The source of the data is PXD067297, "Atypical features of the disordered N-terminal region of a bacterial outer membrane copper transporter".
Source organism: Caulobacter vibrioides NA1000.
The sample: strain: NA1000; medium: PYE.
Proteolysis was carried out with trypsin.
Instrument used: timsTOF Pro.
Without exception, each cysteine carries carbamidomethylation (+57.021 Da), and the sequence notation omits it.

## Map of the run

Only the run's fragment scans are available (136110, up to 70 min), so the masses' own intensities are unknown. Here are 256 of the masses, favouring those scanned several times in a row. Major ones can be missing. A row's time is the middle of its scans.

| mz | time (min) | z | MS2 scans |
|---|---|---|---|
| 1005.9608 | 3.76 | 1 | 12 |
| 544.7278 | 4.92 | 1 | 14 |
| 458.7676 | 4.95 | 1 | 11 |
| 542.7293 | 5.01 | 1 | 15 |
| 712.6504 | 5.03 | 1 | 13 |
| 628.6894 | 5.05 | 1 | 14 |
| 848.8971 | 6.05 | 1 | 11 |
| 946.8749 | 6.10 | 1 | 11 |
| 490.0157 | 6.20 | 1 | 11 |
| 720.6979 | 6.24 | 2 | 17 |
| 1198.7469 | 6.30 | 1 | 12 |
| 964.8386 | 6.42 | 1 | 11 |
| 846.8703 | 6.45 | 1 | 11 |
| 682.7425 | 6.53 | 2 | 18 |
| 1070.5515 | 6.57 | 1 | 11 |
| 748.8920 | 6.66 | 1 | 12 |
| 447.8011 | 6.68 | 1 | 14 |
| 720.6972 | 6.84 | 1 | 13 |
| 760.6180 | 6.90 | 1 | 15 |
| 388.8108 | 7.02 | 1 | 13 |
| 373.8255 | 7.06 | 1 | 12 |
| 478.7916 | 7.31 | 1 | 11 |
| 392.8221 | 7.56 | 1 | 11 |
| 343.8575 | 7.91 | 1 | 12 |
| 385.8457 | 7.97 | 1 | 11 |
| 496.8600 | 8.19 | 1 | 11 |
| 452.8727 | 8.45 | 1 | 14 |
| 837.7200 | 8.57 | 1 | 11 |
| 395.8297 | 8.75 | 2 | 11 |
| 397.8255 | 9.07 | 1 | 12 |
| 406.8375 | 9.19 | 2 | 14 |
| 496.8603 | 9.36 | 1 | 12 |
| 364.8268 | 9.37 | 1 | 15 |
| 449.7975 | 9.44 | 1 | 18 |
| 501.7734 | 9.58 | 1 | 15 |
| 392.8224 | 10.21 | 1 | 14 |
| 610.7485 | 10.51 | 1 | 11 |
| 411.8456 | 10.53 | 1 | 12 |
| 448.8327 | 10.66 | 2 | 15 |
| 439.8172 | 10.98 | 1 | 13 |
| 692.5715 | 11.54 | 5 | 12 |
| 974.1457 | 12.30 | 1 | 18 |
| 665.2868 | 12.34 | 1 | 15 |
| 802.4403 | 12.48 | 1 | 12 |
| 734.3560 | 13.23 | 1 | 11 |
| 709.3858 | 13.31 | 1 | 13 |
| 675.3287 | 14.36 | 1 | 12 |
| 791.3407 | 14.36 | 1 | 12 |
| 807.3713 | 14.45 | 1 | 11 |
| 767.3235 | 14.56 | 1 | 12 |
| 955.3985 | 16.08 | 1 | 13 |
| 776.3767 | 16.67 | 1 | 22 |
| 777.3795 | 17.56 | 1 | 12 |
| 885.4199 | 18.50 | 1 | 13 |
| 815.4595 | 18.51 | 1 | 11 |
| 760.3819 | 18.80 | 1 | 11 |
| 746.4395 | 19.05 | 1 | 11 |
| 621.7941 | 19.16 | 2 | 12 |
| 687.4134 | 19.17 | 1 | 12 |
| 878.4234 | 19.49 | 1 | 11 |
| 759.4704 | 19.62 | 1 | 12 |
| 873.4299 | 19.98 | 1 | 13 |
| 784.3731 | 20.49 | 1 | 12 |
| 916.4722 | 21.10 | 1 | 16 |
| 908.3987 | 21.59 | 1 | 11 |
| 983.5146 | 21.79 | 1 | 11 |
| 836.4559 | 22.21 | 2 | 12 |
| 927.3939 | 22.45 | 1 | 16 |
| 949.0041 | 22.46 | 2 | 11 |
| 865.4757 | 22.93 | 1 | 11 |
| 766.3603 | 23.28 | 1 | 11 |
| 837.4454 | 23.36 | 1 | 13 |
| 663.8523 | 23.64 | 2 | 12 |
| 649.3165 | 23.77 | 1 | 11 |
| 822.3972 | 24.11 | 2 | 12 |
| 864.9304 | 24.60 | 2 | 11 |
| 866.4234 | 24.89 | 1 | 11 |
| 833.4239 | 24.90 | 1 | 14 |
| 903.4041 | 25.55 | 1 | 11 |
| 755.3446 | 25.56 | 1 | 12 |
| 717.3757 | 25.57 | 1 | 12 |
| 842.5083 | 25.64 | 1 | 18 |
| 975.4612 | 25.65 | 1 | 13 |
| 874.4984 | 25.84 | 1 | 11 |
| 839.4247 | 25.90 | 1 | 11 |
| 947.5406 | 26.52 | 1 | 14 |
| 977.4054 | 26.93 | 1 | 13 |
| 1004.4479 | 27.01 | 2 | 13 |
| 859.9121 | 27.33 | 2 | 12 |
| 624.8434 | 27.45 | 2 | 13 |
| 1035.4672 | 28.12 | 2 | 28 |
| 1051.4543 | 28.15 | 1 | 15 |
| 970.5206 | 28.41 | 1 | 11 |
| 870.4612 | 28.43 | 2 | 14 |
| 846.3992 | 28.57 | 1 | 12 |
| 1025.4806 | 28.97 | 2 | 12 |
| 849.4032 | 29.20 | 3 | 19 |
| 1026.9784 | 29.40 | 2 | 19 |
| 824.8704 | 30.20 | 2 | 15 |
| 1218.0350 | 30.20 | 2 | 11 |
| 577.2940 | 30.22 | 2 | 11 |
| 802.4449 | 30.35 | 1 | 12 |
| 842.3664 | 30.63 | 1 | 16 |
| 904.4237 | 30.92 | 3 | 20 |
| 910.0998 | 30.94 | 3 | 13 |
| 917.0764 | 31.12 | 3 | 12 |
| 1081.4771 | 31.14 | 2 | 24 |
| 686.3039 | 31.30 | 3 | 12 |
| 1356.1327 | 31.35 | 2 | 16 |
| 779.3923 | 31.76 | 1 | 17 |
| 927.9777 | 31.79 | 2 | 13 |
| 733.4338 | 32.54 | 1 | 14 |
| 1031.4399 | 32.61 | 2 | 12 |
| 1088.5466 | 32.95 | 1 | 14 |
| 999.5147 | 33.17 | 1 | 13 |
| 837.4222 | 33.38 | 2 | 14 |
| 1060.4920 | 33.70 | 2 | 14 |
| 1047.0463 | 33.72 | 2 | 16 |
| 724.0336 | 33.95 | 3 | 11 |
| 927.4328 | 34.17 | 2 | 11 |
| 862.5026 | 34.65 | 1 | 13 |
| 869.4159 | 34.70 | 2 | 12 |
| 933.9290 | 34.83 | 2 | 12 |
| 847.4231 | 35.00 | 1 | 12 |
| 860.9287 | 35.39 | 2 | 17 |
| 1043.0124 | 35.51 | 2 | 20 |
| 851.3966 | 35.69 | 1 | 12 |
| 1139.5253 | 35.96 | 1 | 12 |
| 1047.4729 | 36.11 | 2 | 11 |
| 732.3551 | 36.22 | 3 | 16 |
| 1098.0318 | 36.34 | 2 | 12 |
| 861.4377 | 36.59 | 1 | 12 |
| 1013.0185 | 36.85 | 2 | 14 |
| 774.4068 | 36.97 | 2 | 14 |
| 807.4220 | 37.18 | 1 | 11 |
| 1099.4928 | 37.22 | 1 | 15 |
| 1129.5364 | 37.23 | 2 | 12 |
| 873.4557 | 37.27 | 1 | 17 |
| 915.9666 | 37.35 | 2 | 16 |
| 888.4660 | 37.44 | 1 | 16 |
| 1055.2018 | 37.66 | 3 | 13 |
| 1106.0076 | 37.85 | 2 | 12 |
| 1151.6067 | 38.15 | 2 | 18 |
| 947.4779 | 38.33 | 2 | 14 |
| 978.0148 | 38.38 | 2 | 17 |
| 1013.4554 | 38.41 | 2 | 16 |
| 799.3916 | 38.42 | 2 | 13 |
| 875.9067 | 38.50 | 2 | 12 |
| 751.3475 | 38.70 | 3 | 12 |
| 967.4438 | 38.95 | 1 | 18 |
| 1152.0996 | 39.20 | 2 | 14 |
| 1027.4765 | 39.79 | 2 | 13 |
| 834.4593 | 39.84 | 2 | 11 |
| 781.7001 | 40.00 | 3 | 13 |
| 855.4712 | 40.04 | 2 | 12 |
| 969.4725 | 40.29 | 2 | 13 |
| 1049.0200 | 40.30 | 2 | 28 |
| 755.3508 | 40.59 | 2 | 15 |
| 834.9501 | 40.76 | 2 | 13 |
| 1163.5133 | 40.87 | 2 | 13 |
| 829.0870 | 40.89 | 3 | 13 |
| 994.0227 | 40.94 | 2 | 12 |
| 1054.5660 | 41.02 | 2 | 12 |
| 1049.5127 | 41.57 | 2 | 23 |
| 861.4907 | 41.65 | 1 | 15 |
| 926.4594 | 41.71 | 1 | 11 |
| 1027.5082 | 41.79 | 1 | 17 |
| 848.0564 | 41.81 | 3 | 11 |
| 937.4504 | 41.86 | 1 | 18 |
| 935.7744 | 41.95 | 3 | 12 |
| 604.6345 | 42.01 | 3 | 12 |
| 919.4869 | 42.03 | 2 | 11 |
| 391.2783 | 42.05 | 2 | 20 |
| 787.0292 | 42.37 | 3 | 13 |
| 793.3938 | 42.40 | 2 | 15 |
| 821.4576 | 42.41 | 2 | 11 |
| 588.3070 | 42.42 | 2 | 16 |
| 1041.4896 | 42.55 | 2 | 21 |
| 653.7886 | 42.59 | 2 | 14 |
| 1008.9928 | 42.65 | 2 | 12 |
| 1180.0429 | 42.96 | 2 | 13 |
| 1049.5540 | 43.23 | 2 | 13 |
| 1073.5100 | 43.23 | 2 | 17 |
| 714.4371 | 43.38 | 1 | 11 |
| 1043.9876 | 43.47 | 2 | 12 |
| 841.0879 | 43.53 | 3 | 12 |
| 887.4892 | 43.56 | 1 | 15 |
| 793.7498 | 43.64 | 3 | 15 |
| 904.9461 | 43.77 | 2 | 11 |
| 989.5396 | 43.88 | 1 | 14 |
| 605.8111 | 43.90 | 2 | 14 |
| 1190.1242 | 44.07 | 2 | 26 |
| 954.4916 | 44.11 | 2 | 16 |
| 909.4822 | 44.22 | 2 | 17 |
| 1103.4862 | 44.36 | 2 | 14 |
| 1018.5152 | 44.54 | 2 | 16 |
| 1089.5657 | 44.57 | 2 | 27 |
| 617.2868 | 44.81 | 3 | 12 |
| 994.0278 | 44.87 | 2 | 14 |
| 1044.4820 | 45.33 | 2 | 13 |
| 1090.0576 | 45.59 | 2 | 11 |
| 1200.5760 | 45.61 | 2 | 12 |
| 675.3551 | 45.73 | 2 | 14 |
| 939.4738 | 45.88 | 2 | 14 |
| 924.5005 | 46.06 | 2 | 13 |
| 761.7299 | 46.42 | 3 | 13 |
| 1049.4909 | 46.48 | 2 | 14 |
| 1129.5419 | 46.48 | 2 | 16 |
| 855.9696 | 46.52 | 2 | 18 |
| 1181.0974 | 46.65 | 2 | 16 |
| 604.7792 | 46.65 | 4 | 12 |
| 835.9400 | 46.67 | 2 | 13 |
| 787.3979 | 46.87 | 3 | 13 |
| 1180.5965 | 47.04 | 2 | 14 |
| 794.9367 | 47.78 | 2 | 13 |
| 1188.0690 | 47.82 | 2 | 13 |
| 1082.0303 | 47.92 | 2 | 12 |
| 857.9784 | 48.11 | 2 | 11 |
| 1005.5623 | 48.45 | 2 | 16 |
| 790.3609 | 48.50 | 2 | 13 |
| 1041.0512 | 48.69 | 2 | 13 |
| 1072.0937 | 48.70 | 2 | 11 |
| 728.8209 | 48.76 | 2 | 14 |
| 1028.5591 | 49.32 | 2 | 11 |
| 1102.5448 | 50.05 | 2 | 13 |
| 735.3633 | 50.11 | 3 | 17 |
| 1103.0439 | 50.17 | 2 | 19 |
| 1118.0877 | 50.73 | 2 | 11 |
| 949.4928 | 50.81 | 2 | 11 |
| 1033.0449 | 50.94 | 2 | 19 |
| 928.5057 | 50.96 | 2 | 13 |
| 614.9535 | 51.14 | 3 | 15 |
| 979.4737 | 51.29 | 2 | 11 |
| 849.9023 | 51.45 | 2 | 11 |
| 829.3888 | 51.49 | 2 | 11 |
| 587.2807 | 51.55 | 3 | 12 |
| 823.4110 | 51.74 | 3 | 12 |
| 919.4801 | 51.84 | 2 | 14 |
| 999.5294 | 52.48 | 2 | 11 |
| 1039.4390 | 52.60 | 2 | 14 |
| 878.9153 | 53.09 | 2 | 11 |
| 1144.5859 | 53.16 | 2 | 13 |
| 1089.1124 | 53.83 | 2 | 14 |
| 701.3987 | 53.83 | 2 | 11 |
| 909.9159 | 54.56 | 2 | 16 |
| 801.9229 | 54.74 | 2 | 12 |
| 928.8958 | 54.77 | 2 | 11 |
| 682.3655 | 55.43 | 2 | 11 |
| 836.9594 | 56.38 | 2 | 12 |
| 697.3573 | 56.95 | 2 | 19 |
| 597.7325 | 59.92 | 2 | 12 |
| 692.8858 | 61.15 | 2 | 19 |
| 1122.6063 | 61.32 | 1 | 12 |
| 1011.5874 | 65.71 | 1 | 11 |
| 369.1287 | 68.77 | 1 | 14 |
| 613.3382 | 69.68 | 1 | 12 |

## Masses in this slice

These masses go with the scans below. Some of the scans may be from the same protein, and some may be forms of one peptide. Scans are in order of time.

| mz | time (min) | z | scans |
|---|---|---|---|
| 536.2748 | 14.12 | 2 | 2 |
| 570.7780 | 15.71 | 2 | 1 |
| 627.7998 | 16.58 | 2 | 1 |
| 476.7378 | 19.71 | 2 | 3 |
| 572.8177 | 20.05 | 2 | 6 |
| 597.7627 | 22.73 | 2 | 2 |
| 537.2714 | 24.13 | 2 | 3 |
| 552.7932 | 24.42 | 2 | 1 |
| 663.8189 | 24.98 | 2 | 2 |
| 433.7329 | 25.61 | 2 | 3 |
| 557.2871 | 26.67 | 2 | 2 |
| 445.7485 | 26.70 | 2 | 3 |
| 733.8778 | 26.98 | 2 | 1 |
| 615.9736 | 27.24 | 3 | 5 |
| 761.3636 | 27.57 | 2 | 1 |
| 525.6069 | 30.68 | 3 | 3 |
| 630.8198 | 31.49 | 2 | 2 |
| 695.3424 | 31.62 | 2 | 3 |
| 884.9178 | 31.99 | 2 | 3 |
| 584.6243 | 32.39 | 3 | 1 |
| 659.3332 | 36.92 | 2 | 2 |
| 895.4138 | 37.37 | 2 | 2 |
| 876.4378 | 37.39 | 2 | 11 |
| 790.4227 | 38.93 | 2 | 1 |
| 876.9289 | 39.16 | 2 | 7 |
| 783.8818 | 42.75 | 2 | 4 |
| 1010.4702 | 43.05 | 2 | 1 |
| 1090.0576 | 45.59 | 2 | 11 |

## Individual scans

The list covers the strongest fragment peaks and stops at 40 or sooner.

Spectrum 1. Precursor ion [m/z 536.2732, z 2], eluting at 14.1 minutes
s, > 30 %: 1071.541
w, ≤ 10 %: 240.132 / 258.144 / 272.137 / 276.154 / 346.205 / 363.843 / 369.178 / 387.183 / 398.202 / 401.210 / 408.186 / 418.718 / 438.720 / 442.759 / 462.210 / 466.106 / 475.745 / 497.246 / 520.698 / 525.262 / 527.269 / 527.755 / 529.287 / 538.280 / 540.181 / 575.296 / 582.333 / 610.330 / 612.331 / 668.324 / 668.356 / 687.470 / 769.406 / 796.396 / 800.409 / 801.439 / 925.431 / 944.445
Matches: no confident match

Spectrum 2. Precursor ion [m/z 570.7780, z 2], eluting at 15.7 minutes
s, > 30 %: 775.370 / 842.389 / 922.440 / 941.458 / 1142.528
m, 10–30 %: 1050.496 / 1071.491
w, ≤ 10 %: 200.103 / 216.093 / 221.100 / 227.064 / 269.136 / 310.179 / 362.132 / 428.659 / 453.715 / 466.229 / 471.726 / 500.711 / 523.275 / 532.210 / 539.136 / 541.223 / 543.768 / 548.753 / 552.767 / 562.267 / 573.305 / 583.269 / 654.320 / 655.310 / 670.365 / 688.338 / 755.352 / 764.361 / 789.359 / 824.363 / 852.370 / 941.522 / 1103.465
Matches:
  AQVSTGYETGK: 0.85
  none of these: 0.15
From: TonB-dependent receptor (CCNA_01859, A0A0H3C8C8)
Peak labels: 200.103 (b2), 562.267 (precursor-NH3++), 755.352 (y7), 842.389 (y8), 941.458 (y9)

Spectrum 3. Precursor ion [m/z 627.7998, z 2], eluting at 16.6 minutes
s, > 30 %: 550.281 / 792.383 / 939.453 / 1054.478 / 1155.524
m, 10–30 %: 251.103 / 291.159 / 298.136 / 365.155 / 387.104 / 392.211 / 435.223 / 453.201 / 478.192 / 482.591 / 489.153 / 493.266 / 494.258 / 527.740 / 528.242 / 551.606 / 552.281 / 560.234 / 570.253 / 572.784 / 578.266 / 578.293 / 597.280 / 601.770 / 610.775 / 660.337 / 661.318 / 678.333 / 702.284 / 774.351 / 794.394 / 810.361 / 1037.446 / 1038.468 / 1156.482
Matches:
  VTDFNQGTTSGK: 0.99
From: TonB-dependent receptor (CCNA_01859, A0A0H3C8C8)
Peak labels: 298.136 (b3-H2O), 392.211 (y4), 478.192 (int TDFN), 493.266 (y5), 527.740 (y10++), 550.281 (y6), 560.234 (b5-NH3), 578.266 (y11++), 660.337 (y7-H2O), 661.318 (y7-NH3), 678.333 (y7), 792.383 (y8), 939.453 (y9), 1037.446 (y10-NH3), 1054.478 (y10), 1155.524 (y11)

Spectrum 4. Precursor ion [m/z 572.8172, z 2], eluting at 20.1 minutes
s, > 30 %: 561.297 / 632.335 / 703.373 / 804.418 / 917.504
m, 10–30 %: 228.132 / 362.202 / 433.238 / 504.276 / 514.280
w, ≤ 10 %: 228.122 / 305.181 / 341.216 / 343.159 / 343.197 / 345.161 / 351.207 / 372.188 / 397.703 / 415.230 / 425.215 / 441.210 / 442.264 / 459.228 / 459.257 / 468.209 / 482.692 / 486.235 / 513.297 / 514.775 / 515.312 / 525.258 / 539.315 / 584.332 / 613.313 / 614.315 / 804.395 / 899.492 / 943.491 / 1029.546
Matches:
  VQITAAGAAGSAK: 0.99
From: TonB-dependent receptor (CCNA_01859, A0A0H3C8C8)
Peak labels: 228.132 (b2), 305.181 (y3), 341.216 (b3), 343.197 (int QIT), 362.202 (y4), 415.230 (y5-H2O), 433.238 (y5), 442.264 (b4), 459.257 (y11++), 504.276 (y6), 513.297 (b5), 514.280 (y12-H2O++), 514.775 (y12-NH3++), 561.297 (y7), 584.332 (b6), 614.315 (y8-H2O), 632.335 (y8), 703.373 (y9), 804.418 (y10), 899.492 (y11-H2O), 917.504 (y11)

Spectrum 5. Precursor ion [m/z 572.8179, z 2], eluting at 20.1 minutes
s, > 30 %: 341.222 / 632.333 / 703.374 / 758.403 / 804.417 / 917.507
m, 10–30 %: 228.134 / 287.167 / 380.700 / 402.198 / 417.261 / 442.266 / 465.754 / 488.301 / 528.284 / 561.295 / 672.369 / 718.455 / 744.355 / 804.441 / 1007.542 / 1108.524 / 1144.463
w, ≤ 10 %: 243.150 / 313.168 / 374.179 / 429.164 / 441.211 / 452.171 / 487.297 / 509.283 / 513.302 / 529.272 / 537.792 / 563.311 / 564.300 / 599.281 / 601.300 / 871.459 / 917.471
Same precursor as scan 4 and at about the same time. Shared peaks include scan 4's b3, b4, b5, y7, y8, y9, y10 and y11.
Matches:
  VQITAAGAAGSAK: 0.90
From: TonB-dependent receptor (CCNA_01859, A0A0H3C8C8)
Peak labels: 228.134 (b2), 287.167 (y3-H2O), 341.222 (b3), 442.266 (b4), 513.302 (b5), 561.295 (y7), 564.300 (precursor-NH3++), 632.333 (y8), 703.374 (y9), 804.417 (y10), 917.507 (y11)

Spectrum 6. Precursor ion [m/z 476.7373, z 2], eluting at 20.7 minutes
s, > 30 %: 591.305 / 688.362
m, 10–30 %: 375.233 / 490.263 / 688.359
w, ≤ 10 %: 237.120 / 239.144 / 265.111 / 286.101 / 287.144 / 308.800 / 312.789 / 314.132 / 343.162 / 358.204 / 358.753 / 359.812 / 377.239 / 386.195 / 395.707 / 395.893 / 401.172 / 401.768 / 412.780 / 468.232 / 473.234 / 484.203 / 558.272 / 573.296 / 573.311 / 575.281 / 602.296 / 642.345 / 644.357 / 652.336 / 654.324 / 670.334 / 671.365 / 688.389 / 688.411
Matches:
  YTPTDSLR: 0.95
From: TonB-dependent receptor (CCNA_01859, A0A0H3C8C8)
Peak labels: 237.120 (a2), 314.132 (int PTD), 358.204 (y3-NH3), 375.233 (y3), 468.232 (precursor-NH3++), 473.234 (y4-NH3), 490.263 (y4), 573.296 (y5-H2O), 591.305 (y5), 688.362 (y6)

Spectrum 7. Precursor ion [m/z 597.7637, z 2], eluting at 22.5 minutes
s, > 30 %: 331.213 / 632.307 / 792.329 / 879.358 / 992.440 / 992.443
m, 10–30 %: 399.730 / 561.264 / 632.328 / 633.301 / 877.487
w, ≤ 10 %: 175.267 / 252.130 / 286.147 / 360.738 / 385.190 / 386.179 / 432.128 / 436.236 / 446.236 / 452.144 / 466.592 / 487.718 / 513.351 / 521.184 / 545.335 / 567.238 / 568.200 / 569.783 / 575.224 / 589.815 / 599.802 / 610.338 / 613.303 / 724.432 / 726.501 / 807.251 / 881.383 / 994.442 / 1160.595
Matches:
  AMLSCADDGVR: 0.99
From: PAS-containing EAL phosphodiesterase (CCNA_01140, A0A0H3C782)
Peak labels: 331.213 (y3), 385.190 (b4-H2O), 446.236 (y4), 487.718 (y9-H2O++), 561.264 (y5), 632.307 (y6), 792.329 (y7), 879.358 (y8), 992.443 (y9)

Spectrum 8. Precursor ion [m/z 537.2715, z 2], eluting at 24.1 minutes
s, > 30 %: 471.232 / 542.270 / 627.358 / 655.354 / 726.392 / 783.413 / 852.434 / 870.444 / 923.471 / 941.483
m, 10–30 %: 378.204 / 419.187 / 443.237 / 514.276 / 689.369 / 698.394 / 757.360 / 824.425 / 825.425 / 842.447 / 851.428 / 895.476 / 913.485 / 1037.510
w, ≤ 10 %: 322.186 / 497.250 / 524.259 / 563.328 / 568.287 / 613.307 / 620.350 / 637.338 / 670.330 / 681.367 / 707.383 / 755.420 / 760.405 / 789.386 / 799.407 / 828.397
Matches:
  YGLHAIAGSAN: 0.99
From: TonB-dependent receptor (CCNA_01859, A0A0H3C8C8)
Peak labels: 322.186 (int LHA), 419.187 (y5), 443.237 (a4), 471.232 (b4), 514.276 (a5), 524.259 (b5-H2O), 542.270 (b5), 627.358 (a6), 637.338 (b6-H2O), 655.354 (b6), 698.394 (a7), 726.392 (b7), 755.420 (a8), 783.413 (b8), 842.447 (a9), 852.434 (b9-H2O), 870.444 (b9), 913.485 (a10), 923.471 (b10-H2O), 941.483 (b10)

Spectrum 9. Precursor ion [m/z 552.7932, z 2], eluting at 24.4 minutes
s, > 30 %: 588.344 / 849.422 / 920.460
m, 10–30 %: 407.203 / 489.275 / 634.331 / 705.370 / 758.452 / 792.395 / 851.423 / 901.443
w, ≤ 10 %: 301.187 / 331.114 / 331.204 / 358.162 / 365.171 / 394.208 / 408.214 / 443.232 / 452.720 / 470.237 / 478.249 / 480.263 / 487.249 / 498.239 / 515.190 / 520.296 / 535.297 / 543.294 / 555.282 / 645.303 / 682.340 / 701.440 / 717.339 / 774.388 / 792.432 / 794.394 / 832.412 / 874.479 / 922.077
Matches:
  AIAGSANIMTR: 0.99
From: TonB-dependent receptor (CCNA_01859, A0A0H3C8C8)
Peak labels: 407.203 (y3), 520.296 (y4), 634.331 (y5), 705.370 (y6), 774.388 (y7-H2O), 792.395 (y7), 849.422 (y8), 920.460 (y9)

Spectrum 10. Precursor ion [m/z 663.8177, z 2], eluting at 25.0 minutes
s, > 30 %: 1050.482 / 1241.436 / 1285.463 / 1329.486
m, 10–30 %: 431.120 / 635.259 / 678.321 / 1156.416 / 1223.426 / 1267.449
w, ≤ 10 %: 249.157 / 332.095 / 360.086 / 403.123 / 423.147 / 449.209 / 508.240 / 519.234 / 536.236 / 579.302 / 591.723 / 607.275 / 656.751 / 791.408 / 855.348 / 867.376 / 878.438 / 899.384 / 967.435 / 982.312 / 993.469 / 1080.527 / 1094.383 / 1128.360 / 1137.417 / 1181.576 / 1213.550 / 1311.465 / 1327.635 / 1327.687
Matches:
  IYGDSISGNCLK: 0.99
From: Glutathione S-transferase (CCNA_01182, A0A0H3C5T7)
Peak labels: 249.157 (a2), 423.147 (int YGDS), 449.209 (b4), 508.240 (a5), 536.236 (b5), 607.275 (y11++), 678.321 (y6), 791.408 (y7), 878.438 (y8), 993.469 (y9), 1050.482 (y10), 1213.550 (y11)

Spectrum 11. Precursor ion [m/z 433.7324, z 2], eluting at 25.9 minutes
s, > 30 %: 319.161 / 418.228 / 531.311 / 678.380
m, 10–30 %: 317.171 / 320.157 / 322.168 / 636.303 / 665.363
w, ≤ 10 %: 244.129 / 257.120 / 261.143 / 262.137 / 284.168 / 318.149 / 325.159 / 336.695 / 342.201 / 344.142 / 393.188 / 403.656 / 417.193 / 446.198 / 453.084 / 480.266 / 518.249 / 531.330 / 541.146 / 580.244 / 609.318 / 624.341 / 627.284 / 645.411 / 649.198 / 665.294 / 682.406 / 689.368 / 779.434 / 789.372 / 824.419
Matches:
  STFLVGDK: 0.99
From: Glutathione S-transferase (CCNA_01182, A0A0H3C5T7)
Peak labels: 244.129 (y2-H2O), 262.137 (y2), 318.149 (b3-H2O), 319.161 (y3), 418.228 (y4), 531.311 (y5), 678.380 (y6), 779.434 (y7)

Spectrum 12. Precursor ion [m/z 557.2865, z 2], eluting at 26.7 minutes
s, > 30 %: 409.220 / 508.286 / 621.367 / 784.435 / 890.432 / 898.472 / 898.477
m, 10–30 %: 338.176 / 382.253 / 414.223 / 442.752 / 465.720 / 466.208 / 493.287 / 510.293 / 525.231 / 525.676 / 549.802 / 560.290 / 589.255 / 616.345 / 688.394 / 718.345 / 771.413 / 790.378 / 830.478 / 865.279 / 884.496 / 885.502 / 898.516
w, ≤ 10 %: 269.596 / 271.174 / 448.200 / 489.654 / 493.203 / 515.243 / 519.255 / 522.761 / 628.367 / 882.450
Matches:
  SQNYLVAYR: 0.99
From: TonB-dependent receptor (CCNA_01859, A0A0H3C8C8)
Peak labels: 338.176 (y2), 409.220 (y3), 493.203 (b4), 508.286 (y4), 519.255 (int QNYL), 589.255 (b5-NH3), 621.367 (y5), 784.435 (y6), 898.477 (y7)

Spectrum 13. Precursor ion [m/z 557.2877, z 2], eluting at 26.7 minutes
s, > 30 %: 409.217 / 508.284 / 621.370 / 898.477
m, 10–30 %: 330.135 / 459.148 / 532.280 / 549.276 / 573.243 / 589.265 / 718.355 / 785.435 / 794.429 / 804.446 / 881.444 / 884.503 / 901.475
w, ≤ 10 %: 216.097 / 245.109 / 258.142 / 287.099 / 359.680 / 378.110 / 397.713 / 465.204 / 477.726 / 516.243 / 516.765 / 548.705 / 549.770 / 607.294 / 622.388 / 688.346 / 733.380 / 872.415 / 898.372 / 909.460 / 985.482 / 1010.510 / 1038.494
The same precursor as scan 12 and at about the same time. Recurring here: scan 12's y3, y4, y5 and y7.
Matches:
  SQNYLVAYR: 0.99
From: TonB-dependent receptor (CCNA_01859, A0A0H3C8C8)
Peak labels: 216.097 (b2), 330.135 (b3), 409.217 (y3), 508.284 (y4), 589.265 (b5-NH3), 621.370 (y5), 881.444 (y7-NH3), 898.477 (y7)

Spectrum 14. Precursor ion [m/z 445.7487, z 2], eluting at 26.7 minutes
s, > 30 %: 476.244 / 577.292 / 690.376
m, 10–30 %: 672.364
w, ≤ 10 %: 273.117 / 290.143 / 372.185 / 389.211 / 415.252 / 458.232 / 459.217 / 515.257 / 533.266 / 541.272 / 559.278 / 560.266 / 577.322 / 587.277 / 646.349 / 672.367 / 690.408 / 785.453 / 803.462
Matches:
  SLLTSVDR: 0.99
From: TonB-dependent receptor (CCNA_01859, A0A0H3C8C8)
Peak labels: 273.117 (y2-NH3), 290.143 (y2), 372.185 (y3-NH3), 389.211 (y3), 415.252 (b4), 458.232 (y4-H2O), 459.217 (y4-NH3), 476.244 (y4), 559.278 (y5-H2O), 560.266 (y5-NH3), 577.292 (y5), 672.367 (y6-H2O), 690.376 (y6), 785.453 (y7-H2O), 803.462 (y7)

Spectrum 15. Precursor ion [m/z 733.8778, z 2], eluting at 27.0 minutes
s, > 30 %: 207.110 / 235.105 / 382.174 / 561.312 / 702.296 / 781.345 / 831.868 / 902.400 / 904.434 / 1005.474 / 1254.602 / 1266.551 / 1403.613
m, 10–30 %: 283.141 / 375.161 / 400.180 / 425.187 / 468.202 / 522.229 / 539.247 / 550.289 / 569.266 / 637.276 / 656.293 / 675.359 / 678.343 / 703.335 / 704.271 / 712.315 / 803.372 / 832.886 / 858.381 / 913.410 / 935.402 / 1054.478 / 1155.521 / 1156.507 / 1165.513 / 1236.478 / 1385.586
Compared with scan 3, the neutral mass is about 212.16 Da heavier. The peaks in common include scan 3's y6, y7, y10 and y11.
Matches:
  VLVTDFNQGTTSGK: 0.90
From: TonB-dependent receptor (CCNA_01859, A0A0H3C8C8)
Peak labels: 550.289 (y6), 569.266 (y11-H2O++), 675.359 (b6), 678.343 (y7), 1054.478 (y10), 1155.521 (y11), 1254.602 (y12)

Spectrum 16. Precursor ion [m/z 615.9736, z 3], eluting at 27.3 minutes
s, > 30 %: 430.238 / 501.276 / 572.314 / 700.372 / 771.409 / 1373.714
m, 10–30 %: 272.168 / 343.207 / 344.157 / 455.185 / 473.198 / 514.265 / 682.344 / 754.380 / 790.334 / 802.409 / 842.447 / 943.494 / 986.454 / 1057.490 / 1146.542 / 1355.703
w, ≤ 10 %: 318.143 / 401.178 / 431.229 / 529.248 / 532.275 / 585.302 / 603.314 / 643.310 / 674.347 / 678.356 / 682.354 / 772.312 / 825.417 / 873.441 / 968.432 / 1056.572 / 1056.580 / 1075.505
Matches:
  GSAQEPGYLTAAQAASAPR: 0.99
From: TonB-dependent receptor (CCNA_01859, A0A0H3C8C8)
Peak labels: 272.168 (y2), 318.143 (int PGY), 343.207 (y3), 344.157 (b4), 430.238 (y4), 431.229 (int PGYL), 455.185 (b5-H2O), 473.198 (b5), 501.276 (y5), 532.275 (int PGYLT), 572.314 (y6), 603.314 (int PGYLTA), 678.356 (y14-H2O++), 700.372 (y7), 754.380 (y8-NH3), 771.409 (y8), 790.334 (b8), 825.417 (y9-NH3), 842.447 (y9), 943.494 (y10), 986.454 (b10-H2O), 1056.580 (y11), 1057.490 (b11-H2O), 1075.505 (b11), 1146.542 (b12), 1355.703 (y14-H2O), 1373.714 (y14)

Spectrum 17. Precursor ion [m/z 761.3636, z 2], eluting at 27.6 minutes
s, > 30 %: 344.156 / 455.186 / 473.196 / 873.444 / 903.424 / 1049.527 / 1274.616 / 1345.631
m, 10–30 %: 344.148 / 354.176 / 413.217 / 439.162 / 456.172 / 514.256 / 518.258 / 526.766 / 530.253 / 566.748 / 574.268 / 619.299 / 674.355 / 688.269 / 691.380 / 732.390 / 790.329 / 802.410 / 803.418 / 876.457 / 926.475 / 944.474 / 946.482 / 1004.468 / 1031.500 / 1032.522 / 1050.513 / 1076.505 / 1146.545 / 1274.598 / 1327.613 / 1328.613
Compared with scan 16, this peptide measures about 324.19 Da lighter. The peaks in common include that scan's b4, b5, b8 and b12. Shifted by that mass: scan 16's y9 to 518.258 (y6 here), y10 to 619.299 (y7 here), y11 to 732.390 (y8 here), y14 to 1049.527 (y11 here).
Matches:
  GSAQEPGYLTAAQAAS: 0.99
From: TonB-dependent receptor (CCNA_01859, A0A0H3C8C8)
Peak labels: 344.156 (b4), 455.186 (b5-H2O), 456.172 (b5-NH3), 473.196 (b5), 518.258 (y6), 619.299 (y7), 732.390 (y8), 790.329 (b8), 903.424 (b9), 1004.468 (b10), 1031.500 (y11-H2O), 1049.527 (y11), 1146.545 (b12), 1274.598 (b13), 1327.613 (b14-H2O), 1328.613 (b14-NH3), 1345.631 (b14)

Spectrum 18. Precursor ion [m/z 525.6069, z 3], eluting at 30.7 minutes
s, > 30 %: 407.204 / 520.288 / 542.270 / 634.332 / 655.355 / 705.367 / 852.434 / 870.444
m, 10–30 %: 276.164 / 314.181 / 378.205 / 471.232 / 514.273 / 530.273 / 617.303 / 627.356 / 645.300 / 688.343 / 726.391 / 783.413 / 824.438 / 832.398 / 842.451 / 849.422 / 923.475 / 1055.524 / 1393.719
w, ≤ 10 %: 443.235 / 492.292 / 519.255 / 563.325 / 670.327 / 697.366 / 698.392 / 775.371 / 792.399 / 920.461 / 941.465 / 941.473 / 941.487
Compared with scan 9, this peptide measures about 470.23 Da heavier. Recurring here: scan 9's y3, y4, y5, y6, y7, y8 and y9.
Matches:
  YGLHAIAGSANIMTR: 0.99
From: TonB-dependent receptor (CCNA_01859, A0A0H3C8C8)
Peak labels: 276.164 (y2), 407.204 (y3), 443.235 (a4), 471.232 (b4), 514.273 (a5), 519.255 (b11-H2O++), 520.288 (y4), 542.270 (b5), 617.303 (y5-NH3), 627.356 (a6), 634.332 (y5), 655.355 (b6), 688.343 (y6-NH3), 697.366 (y14-H2O++), 698.392 (a7), 705.367 (y6), 726.391 (b7), 775.371 (y7-NH3), 783.413 (b8), 792.399 (y7), 832.398 (y8-NH3), 842.451 (a9), 849.422 (y8), 852.434 (b9-H2O), 870.444 (b9), 920.461 (y9), 923.475 (b10-H2O), 941.487 (b10), 1055.524 (b11), 1393.719 (y14-H2O)

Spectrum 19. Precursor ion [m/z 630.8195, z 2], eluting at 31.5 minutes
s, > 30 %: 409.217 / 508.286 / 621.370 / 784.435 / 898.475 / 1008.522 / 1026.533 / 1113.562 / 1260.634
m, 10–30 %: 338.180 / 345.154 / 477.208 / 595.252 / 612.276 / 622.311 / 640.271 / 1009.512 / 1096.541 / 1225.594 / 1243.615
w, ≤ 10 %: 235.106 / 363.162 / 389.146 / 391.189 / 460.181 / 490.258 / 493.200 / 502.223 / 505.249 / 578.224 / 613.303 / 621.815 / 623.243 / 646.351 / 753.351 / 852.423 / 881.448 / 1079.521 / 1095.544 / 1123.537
Relative to scan 13, the neutral mass is about 147.06 Da heavier. Recurring here: that scan's y3, y4, y5 and y7. Shifted by that mass: scan 13's b2 to 363.162 (b3 here), b3 to 477.208 (b4 here).
Matches:
  FSQNYLVAYR: 0.99
From: TonB-dependent receptor (CCNA_01859, A0A0H3C8C8)
Peak labels: 235.106 (b2), 338.180 (y2), 345.154 (b3-H2O), 363.162 (b3), 409.217 (y3), 460.181 (b4-NH3), 477.208 (b4), 493.200 (int SQNY), 508.286 (y4), 612.276 (a5), 621.370 (y5), 621.815 (precursor-H2O++), 622.311 (precursor-NH3++), 623.243 (b5-NH3), 640.271 (b5), 753.351 (b6), 784.435 (y6), 852.423 (b7), 881.448 (y7-NH3), 898.475 (y7), 1009.512 (y8-NH3), 1026.533 (y8), 1095.544 (y9-H2O), 1096.541 (y9-NH3), 1113.562 (y9), 1260.634 (precursor)

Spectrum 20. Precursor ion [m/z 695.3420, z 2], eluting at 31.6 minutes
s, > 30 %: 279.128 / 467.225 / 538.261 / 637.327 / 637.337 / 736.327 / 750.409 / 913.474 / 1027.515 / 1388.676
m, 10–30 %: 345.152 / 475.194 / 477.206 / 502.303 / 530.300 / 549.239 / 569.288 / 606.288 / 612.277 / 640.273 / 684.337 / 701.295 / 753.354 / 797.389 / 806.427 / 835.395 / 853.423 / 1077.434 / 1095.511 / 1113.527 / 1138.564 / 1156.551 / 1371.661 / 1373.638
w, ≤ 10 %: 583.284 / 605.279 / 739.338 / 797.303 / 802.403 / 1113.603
Relative to scan 19, the neutral mass is about 129.05 Da heavier. The peaks in common include scan 19's b4, b5 and b6. Shifted by that mass: scan 19's y2 to 467.225 (y3 here), y3 to 538.261 (y4 here), y4 to 637.327 (y5 here), y5 to 750.409 (y6 here), y6 to 913.474 (y7 here).
Matches:
  FSQNYLVAYRE: 0.99
From: TonB-dependent receptor (CCNA_01859, A0A0H3C8C8)
Peak labels: 345.152 (b3-H2O), 467.225 (y3), 477.206 (b4), 538.261 (y4), 569.288 (y9-H2O++), 612.277 (a5), 637.327 (y5), 640.273 (b5), 736.327 (b6-NH3), 750.409 (y6), 753.354 (b6), 835.395 (b7-NH3), 913.474 (y7), 1027.515 (y8)

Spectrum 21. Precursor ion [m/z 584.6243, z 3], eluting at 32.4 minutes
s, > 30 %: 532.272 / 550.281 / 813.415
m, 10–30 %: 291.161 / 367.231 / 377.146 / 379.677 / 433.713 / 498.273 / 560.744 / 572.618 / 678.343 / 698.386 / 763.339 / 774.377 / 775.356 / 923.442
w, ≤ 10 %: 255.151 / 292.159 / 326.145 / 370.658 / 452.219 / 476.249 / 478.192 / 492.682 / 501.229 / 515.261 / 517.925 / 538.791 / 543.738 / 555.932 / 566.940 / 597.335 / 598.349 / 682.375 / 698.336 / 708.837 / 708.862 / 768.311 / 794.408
Matches:
  MPGVLVTDFNQGTTSGK: 0.90
From: TonB-dependent receptor (CCNA_01859, A0A0H3C8C8)
Peak labels: 291.161 (y3), 367.231 (int PGVL), 377.146 (int DFN), 478.192 (int TDFN), 498.273 (b5), 532.272 (y6-H2O), 550.281 (y6), 597.335 (b6), 678.343 (y7), 698.386 (b7), 774.377 (y8-H2O), 775.356 (y8-NH3), 813.415 (b8)

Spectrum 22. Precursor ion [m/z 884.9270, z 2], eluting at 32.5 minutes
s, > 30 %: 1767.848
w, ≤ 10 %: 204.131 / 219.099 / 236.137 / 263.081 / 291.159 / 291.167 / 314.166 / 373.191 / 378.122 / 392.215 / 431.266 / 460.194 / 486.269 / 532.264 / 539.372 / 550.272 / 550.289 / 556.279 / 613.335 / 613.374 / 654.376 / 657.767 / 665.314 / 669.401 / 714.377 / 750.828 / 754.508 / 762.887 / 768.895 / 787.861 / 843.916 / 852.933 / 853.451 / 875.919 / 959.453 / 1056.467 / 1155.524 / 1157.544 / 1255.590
Matches:
  M(ox)PGVLVTDFNQ(deam)GTTSGK: 0.60
  M(ox)PGVLVTDFN(deam)QGTTSGK: 0.25
  M(ox)PGVLVTDFNQGTTSGK picked at isotope +1: 0.10
From: TonB-dependent receptor (CCNA_01859, A0A0H3C8C8)
Peak labels (first sequence): 204.131 (y2), 291.167 (y3), 392.215 (y4), 532.264 (y6-H2O), 550.289 (y6), 613.335 (b6), 714.377 (b7), 762.887 (y15++), 852.933 (precursor-CH4SO++), 875.919 (precursor-H2O++), 1255.590 (y12)

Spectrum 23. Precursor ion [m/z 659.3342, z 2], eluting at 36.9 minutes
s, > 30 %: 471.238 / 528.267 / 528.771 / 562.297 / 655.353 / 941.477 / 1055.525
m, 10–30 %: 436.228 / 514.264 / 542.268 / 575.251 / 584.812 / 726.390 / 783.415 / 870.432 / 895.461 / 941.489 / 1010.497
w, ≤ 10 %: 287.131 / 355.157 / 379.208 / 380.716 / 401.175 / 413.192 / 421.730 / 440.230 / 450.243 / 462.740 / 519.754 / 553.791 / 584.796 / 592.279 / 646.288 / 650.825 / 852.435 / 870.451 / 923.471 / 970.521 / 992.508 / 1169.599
Relative to scan 8, the neutral mass is about 244.13 Da heavier. Recurring here: scan 8's b4, b5, b6, b7, b8, b9 and b10.
Matches:
  YGLHAIAGSANIM: 0.99
From: TonB-dependent receptor (CCNA_01859, A0A0H3C8C8)
Peak labels: 379.208 (int GLHA), 471.238 (b4), 519.754 (b11-NH3++), 528.267 (b11++), 542.268 (b5), 575.251 (y6-NH3), 584.812 (b12++), 592.279 (y6), 646.288 (y7-NH3), 650.825 (precursor-NH3++), 655.353 (b6), 726.390 (b7), 783.415 (b8), 852.435 (b9-H2O), 870.451 (b9), 923.471 (b10-H2O), 941.489 (b10), 1055.525 (b11)

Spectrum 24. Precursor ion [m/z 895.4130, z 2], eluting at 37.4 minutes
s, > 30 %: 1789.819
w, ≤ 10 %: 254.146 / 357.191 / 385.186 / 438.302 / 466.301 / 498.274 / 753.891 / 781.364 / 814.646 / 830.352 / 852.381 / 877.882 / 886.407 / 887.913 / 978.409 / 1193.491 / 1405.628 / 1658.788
Matches:
  MPGVLVTDFNQGTTSGK with a potassium ion in place of a proton (+37.956 Da); the site is not settled: 0.40
  none of these: 0.60
From: TonB-dependent receptor (CCNA_01859, A0A0H3C8C8), if the peptide is right
Peak labels: 385.186 (b4), 498.274 (b5), 781.364 (y15++), 886.407 (precursor-H2O++), 1193.491 (y11), 1405.628 (y13), 1658.788 (y16), 1789.819 (precursor)

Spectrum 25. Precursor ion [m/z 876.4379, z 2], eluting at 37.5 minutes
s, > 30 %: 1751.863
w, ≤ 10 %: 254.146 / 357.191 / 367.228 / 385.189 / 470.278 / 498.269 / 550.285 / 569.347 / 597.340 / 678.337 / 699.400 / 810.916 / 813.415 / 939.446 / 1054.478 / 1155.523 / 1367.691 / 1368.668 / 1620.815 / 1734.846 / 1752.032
Same neutral mass as scan 21, at another charge, but 5 min later. Shared peaks include that scan's b5, b6, b8, y6 and y7.
Matches:
  MPGVLVTDFNQGTTSGK: 0.99
From: TonB-dependent receptor (CCNA_01859, A0A0H3C8C8)
Peak labels: 385.189 (b4), 470.278 (a5), 498.269 (b5), 550.285 (y6), 569.347 (a6), 597.340 (b6), 678.337 (y7), 810.916 (y16++), 813.415 (b8), 939.446 (y9), 1054.478 (y10), 1155.523 (y11), 1367.691 (y13), 1620.815 (y16), 1751.863 (precursor)

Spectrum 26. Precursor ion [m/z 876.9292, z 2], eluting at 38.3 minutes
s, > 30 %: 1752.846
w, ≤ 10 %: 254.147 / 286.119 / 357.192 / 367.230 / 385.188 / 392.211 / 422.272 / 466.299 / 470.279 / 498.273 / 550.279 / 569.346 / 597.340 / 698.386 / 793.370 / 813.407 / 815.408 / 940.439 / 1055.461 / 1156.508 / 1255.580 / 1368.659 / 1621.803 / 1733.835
Against scan 25, this peptide measures about 0.98 Da heavier. Recurring here: that scan's b4, b5, b6, b8 and y6. Moved by the same mass: scan 25's y9 to 940.439, y10 to 1055.461, y11 to 1156.508, y13 to 1368.659, y16 to 1621.803.
Matches:
  MPGVLVTDFNQ(deam)GTTSGK: 0.60
  MPGVLVTDFN(deam)QGTTSGK: 0.40
From: TonB-dependent receptor (CCNA_01859, A0A0H3C8C8)
Peak labels (first sequence): 254.147 (int PGV), 286.119 (b3), 357.192 (a4), 367.230 (int PGVL), 385.188 (b4), 392.211 (y4), 466.299 (int PGVLV), 470.279 (a5), 498.273 (b5), 550.279 (y6), 569.346 (a6), 597.340 (b6), 698.386 (b7), 793.370 (y8), 813.407 (b8), 940.439 (y9), 1055.461 (y10), 1156.508 (y11), 1255.580 (y12), 1368.659 (y13), 1621.803 (y16), 1752.846 (precursor)

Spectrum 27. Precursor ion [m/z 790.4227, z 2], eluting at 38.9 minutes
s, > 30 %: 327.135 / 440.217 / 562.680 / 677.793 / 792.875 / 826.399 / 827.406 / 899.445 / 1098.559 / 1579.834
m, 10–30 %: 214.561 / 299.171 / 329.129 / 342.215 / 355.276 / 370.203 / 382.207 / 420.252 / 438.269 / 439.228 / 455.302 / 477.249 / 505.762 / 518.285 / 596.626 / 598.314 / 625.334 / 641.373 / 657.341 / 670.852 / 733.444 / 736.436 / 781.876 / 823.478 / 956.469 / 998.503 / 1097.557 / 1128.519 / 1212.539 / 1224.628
Matches:
  LQGAISALSSTSAFAR: 0.90
From: Probable membrane transporter protein (CCNA_00376, A0A0H3C3G2)
Peak labels: 299.171 (b3), 370.203 (b4), 505.762 (y10++), 641.373 (b7), 736.436 (b8-H2O), 823.478 (b9-H2O), 826.399 (y8), 1097.557 (y11), 1098.559 (b12-H2O), 1579.834 (precursor)

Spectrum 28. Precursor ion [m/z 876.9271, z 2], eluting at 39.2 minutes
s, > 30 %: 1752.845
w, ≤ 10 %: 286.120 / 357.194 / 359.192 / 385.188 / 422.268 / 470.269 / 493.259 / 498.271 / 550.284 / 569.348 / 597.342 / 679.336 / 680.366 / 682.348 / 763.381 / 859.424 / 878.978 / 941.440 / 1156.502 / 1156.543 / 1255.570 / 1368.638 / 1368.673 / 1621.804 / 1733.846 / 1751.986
Against scan 25, the neutral mass is about 0.98 Da heavier. Shared peaks include that scan's b4, b5, b6 and y6. Moved by the same mass: scan 25's y11 to 1156.502, y13 to 1368.673, y16 to 1621.804.
Matches:
  MPGVLVTDFNQ(deam)GTTSGK: 0.60
  MPGVLVTDFN(deam)QGTTSGK: 0.35
From: TonB-dependent receptor (CCNA_01859, A0A0H3C8C8)
Peak labels (first sequence): 286.120 (b3), 357.194 (a4), 385.188 (b4), 493.259 (y5), 498.271 (b5), 550.284 (y6), 569.348 (a6), 597.342 (b6), 680.366 (b7-H2O), 1156.502 (y11), 1255.570 (y12), 1368.673 (y13), 1621.804 (y16), 1752.845 (precursor)

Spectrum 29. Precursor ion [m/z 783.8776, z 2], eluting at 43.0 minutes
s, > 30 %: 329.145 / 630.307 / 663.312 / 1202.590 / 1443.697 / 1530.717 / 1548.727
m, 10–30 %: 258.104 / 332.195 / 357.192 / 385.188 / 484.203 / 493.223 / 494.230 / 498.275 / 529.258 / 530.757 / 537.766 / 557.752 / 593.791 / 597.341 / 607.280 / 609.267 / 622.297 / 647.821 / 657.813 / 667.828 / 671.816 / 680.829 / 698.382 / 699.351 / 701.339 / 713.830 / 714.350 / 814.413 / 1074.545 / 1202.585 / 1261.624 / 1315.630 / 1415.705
Compared with scan 21, the neutral mass is about 185.11 Da lighter. The peaks in common include that scan's b5, b6 and b7. Moved by the same mass: scan 21's y7 to 493.223 (y5 here).
Matches:
  MPGVLVTDFNQGTTS: 0.99
From: TonB-dependent receptor (CCNA_01859, A0A0H3C8C8)
Peak labels: 357.192 (a4), 385.188 (b4), 493.223 (y5), 498.275 (b5), 597.341 (b6), 607.280 (y6), 698.382 (b7), 1074.545 (b10), 1202.590 (b11), 1443.697 (b14-H2O)

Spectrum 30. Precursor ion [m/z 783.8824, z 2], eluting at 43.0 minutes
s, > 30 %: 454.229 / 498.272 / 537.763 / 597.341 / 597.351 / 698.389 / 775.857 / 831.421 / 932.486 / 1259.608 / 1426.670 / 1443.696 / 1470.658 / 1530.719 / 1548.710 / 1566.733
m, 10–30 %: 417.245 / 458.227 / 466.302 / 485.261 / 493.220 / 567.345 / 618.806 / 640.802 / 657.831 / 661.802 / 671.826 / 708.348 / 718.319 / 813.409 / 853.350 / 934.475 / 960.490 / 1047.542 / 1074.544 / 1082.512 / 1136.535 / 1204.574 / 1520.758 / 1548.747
The same precursor as scan 29 and at about the same time. Shared peaks include that scan's b5, b6, b7, b10 and y5.
Matches:
  MPGVLVTDFNQGTTS: 0.90
From: TonB-dependent receptor (CCNA_01859, A0A0H3C8C8)
Peak labels: 466.302 (int PGVLV), 493.220 (y5), 498.272 (b5), 567.345 (int PGVLVT), 597.341 (b6), 698.389 (b7), 813.409 (b8), 932.486 (a9), 960.490 (b9), 1074.544 (b10), 1259.608 (b12), 1443.696 (b14-H2O), 1566.733 (precursor)

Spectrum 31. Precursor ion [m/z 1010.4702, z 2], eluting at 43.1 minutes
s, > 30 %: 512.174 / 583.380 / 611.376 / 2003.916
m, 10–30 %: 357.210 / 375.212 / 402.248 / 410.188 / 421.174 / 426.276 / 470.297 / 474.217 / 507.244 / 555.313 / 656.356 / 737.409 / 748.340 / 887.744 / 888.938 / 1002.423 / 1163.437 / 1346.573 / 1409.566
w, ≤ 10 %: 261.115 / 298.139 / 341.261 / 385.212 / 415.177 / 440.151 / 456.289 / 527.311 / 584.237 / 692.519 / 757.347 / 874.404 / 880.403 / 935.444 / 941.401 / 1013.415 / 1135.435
Matches:
  LLIDGVPSNGNDGNM(ox)PYLD: 0.60
  none of these: 0.40
From: TonB-dependent receptor (CCNA_01859, A0A0H3C8C8), if the peptide is right
Peak labels: 410.188 (y3), 507.244 (y4), 583.380 (a6), 611.376 (b6), 1409.566 (y13)

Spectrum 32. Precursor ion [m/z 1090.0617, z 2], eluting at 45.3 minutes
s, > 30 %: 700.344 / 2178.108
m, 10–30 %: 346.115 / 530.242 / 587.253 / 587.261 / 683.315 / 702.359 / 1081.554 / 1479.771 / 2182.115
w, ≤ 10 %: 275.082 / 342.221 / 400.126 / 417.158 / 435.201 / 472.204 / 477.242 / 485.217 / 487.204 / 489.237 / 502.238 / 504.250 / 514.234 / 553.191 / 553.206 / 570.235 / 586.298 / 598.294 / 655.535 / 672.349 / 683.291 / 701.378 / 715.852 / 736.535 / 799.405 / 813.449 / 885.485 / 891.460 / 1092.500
Matches: unidentified
A peptide near this m/z would explain some peaks: NCAALGIPAGTNIIYTSSVAGK (2+), giving 275.082 (b2), 346.115 (b3), 417.158 (b4), 530.242 (b5), 587.261 (b6), 700.344 (b7)

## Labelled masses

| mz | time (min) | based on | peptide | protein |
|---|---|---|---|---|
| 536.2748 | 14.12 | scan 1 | unknown | - |
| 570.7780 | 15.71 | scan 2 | AQVSTGYETGK | TonB-dependent receptor (A0A0H3C8C8) |
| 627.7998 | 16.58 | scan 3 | VTDFNQGTTSGK | TonB-dependent receptor (A0A0H3C8C8) |
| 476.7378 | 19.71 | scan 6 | YTPTDSLR | TonB-dependent receptor (A0A0H3C8C8) |
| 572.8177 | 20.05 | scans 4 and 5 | VQITAAGAAGSAK | TonB-dependent receptor (A0A0H3C8C8) |
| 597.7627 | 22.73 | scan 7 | AMLSCADDGVR | PAS-containing EAL phosphodiesterase (A0A0H3C782) |
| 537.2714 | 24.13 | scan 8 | YGLHAIAGSAN | TonB-dependent receptor (A0A0H3C8C8) |
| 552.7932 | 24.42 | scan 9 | AIAGSANIMTR | TonB-dependent receptor (A0A0H3C8C8) |
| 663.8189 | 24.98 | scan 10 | IYGDSISGNCLK | Glutathione S-transferase (A0A0H3C5T7) |
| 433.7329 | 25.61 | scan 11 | STFLVGDK | Glutathione S-transferase (A0A0H3C5T7) |
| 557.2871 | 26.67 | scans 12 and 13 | SQNYLVAYR | TonB-dependent receptor (A0A0H3C8C8) |
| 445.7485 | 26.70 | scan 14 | SLLTSVDR | TonB-dependent receptor (A0A0H3C8C8) |
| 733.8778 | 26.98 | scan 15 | VLVTDFNQGTTSGK | TonB-dependent receptor (A0A0H3C8C8) |
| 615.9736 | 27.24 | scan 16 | GSAQEPGYLTAAQAASAPR | TonB-dependent receptor (A0A0H3C8C8) |
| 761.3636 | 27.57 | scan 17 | GSAQEPGYLTAAQAAS | TonB-dependent receptor (A0A0H3C8C8) |
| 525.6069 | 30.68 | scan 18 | YGLHAIAGSANIMTR | TonB-dependent receptor (A0A0H3C8C8) |
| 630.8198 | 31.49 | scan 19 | FSQNYLVAYR | TonB-dependent receptor (A0A0H3C8C8) |
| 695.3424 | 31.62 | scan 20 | FSQNYLVAYRE | TonB-dependent receptor (A0A0H3C8C8) |
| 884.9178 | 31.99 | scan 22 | M(ox)PGVLVTDFNQ(deam)GTTSGK (modification uncertain) | TonB-dependent receptor (A0A0H3C8C8) |
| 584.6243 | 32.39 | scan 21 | MPGVLVTDFNQGTTSGK | TonB-dependent receptor (A0A0H3C8C8) |
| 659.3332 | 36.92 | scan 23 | YGLHAIAGSANIM | TonB-dependent receptor (A0A0H3C8C8) |
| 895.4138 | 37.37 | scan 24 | MPGVLVTDFNQGTTSGK plus a potassium ion in place of a proton (+37.956 Da), site not determined (only a guess) | TonB-dependent receptor (A0A0H3C8C8), if the peptide is right |
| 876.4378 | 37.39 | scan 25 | MPGVLVTDFNQGTTSGK | TonB-dependent receptor (A0A0H3C8C8) |
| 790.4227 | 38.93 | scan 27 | LQGAISALSSTSAFAR | Probable membrane transporter protein (A0A0H3C3G2) |
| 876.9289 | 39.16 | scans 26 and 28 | MPGVLVTDFNQ(deam)GTTSGK (site uncertain) | TonB-dependent receptor (A0A0H3C8C8) |
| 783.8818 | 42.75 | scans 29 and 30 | MPGVLVTDFNQGTTS | TonB-dependent receptor (A0A0H3C8C8) |
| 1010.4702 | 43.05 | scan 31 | LLIDGVPSNGNDGNM(ox)PYLD (uncertain) | TonB-dependent receptor (A0A0H3C8C8), if the peptide is right |
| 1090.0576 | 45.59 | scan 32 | unknown | - |

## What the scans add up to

- Scans 2, 3, 4, 5, 6, 8, 9, 12, 13, 14, 15, 16, 17, 18, 19, 20, 21, 22, 23, 25, 26, 28, 29 and 30: 17 peptides of TonB-dependent receptor (CCNA_01859, A0A0H3C8C8). These scans cover residues 42-62, 83-99, 155-169, 189-210, 231-238 and 248-266 of its 677 residues. Scans 24 and 31 may belong here too.
- Scans 10 and 11: 2 peptides of Glutathione S-transferase (CCNA_01182, A0A0H3C5T7). These scans cover residues 7-18 and 148-155 of its 197 residues.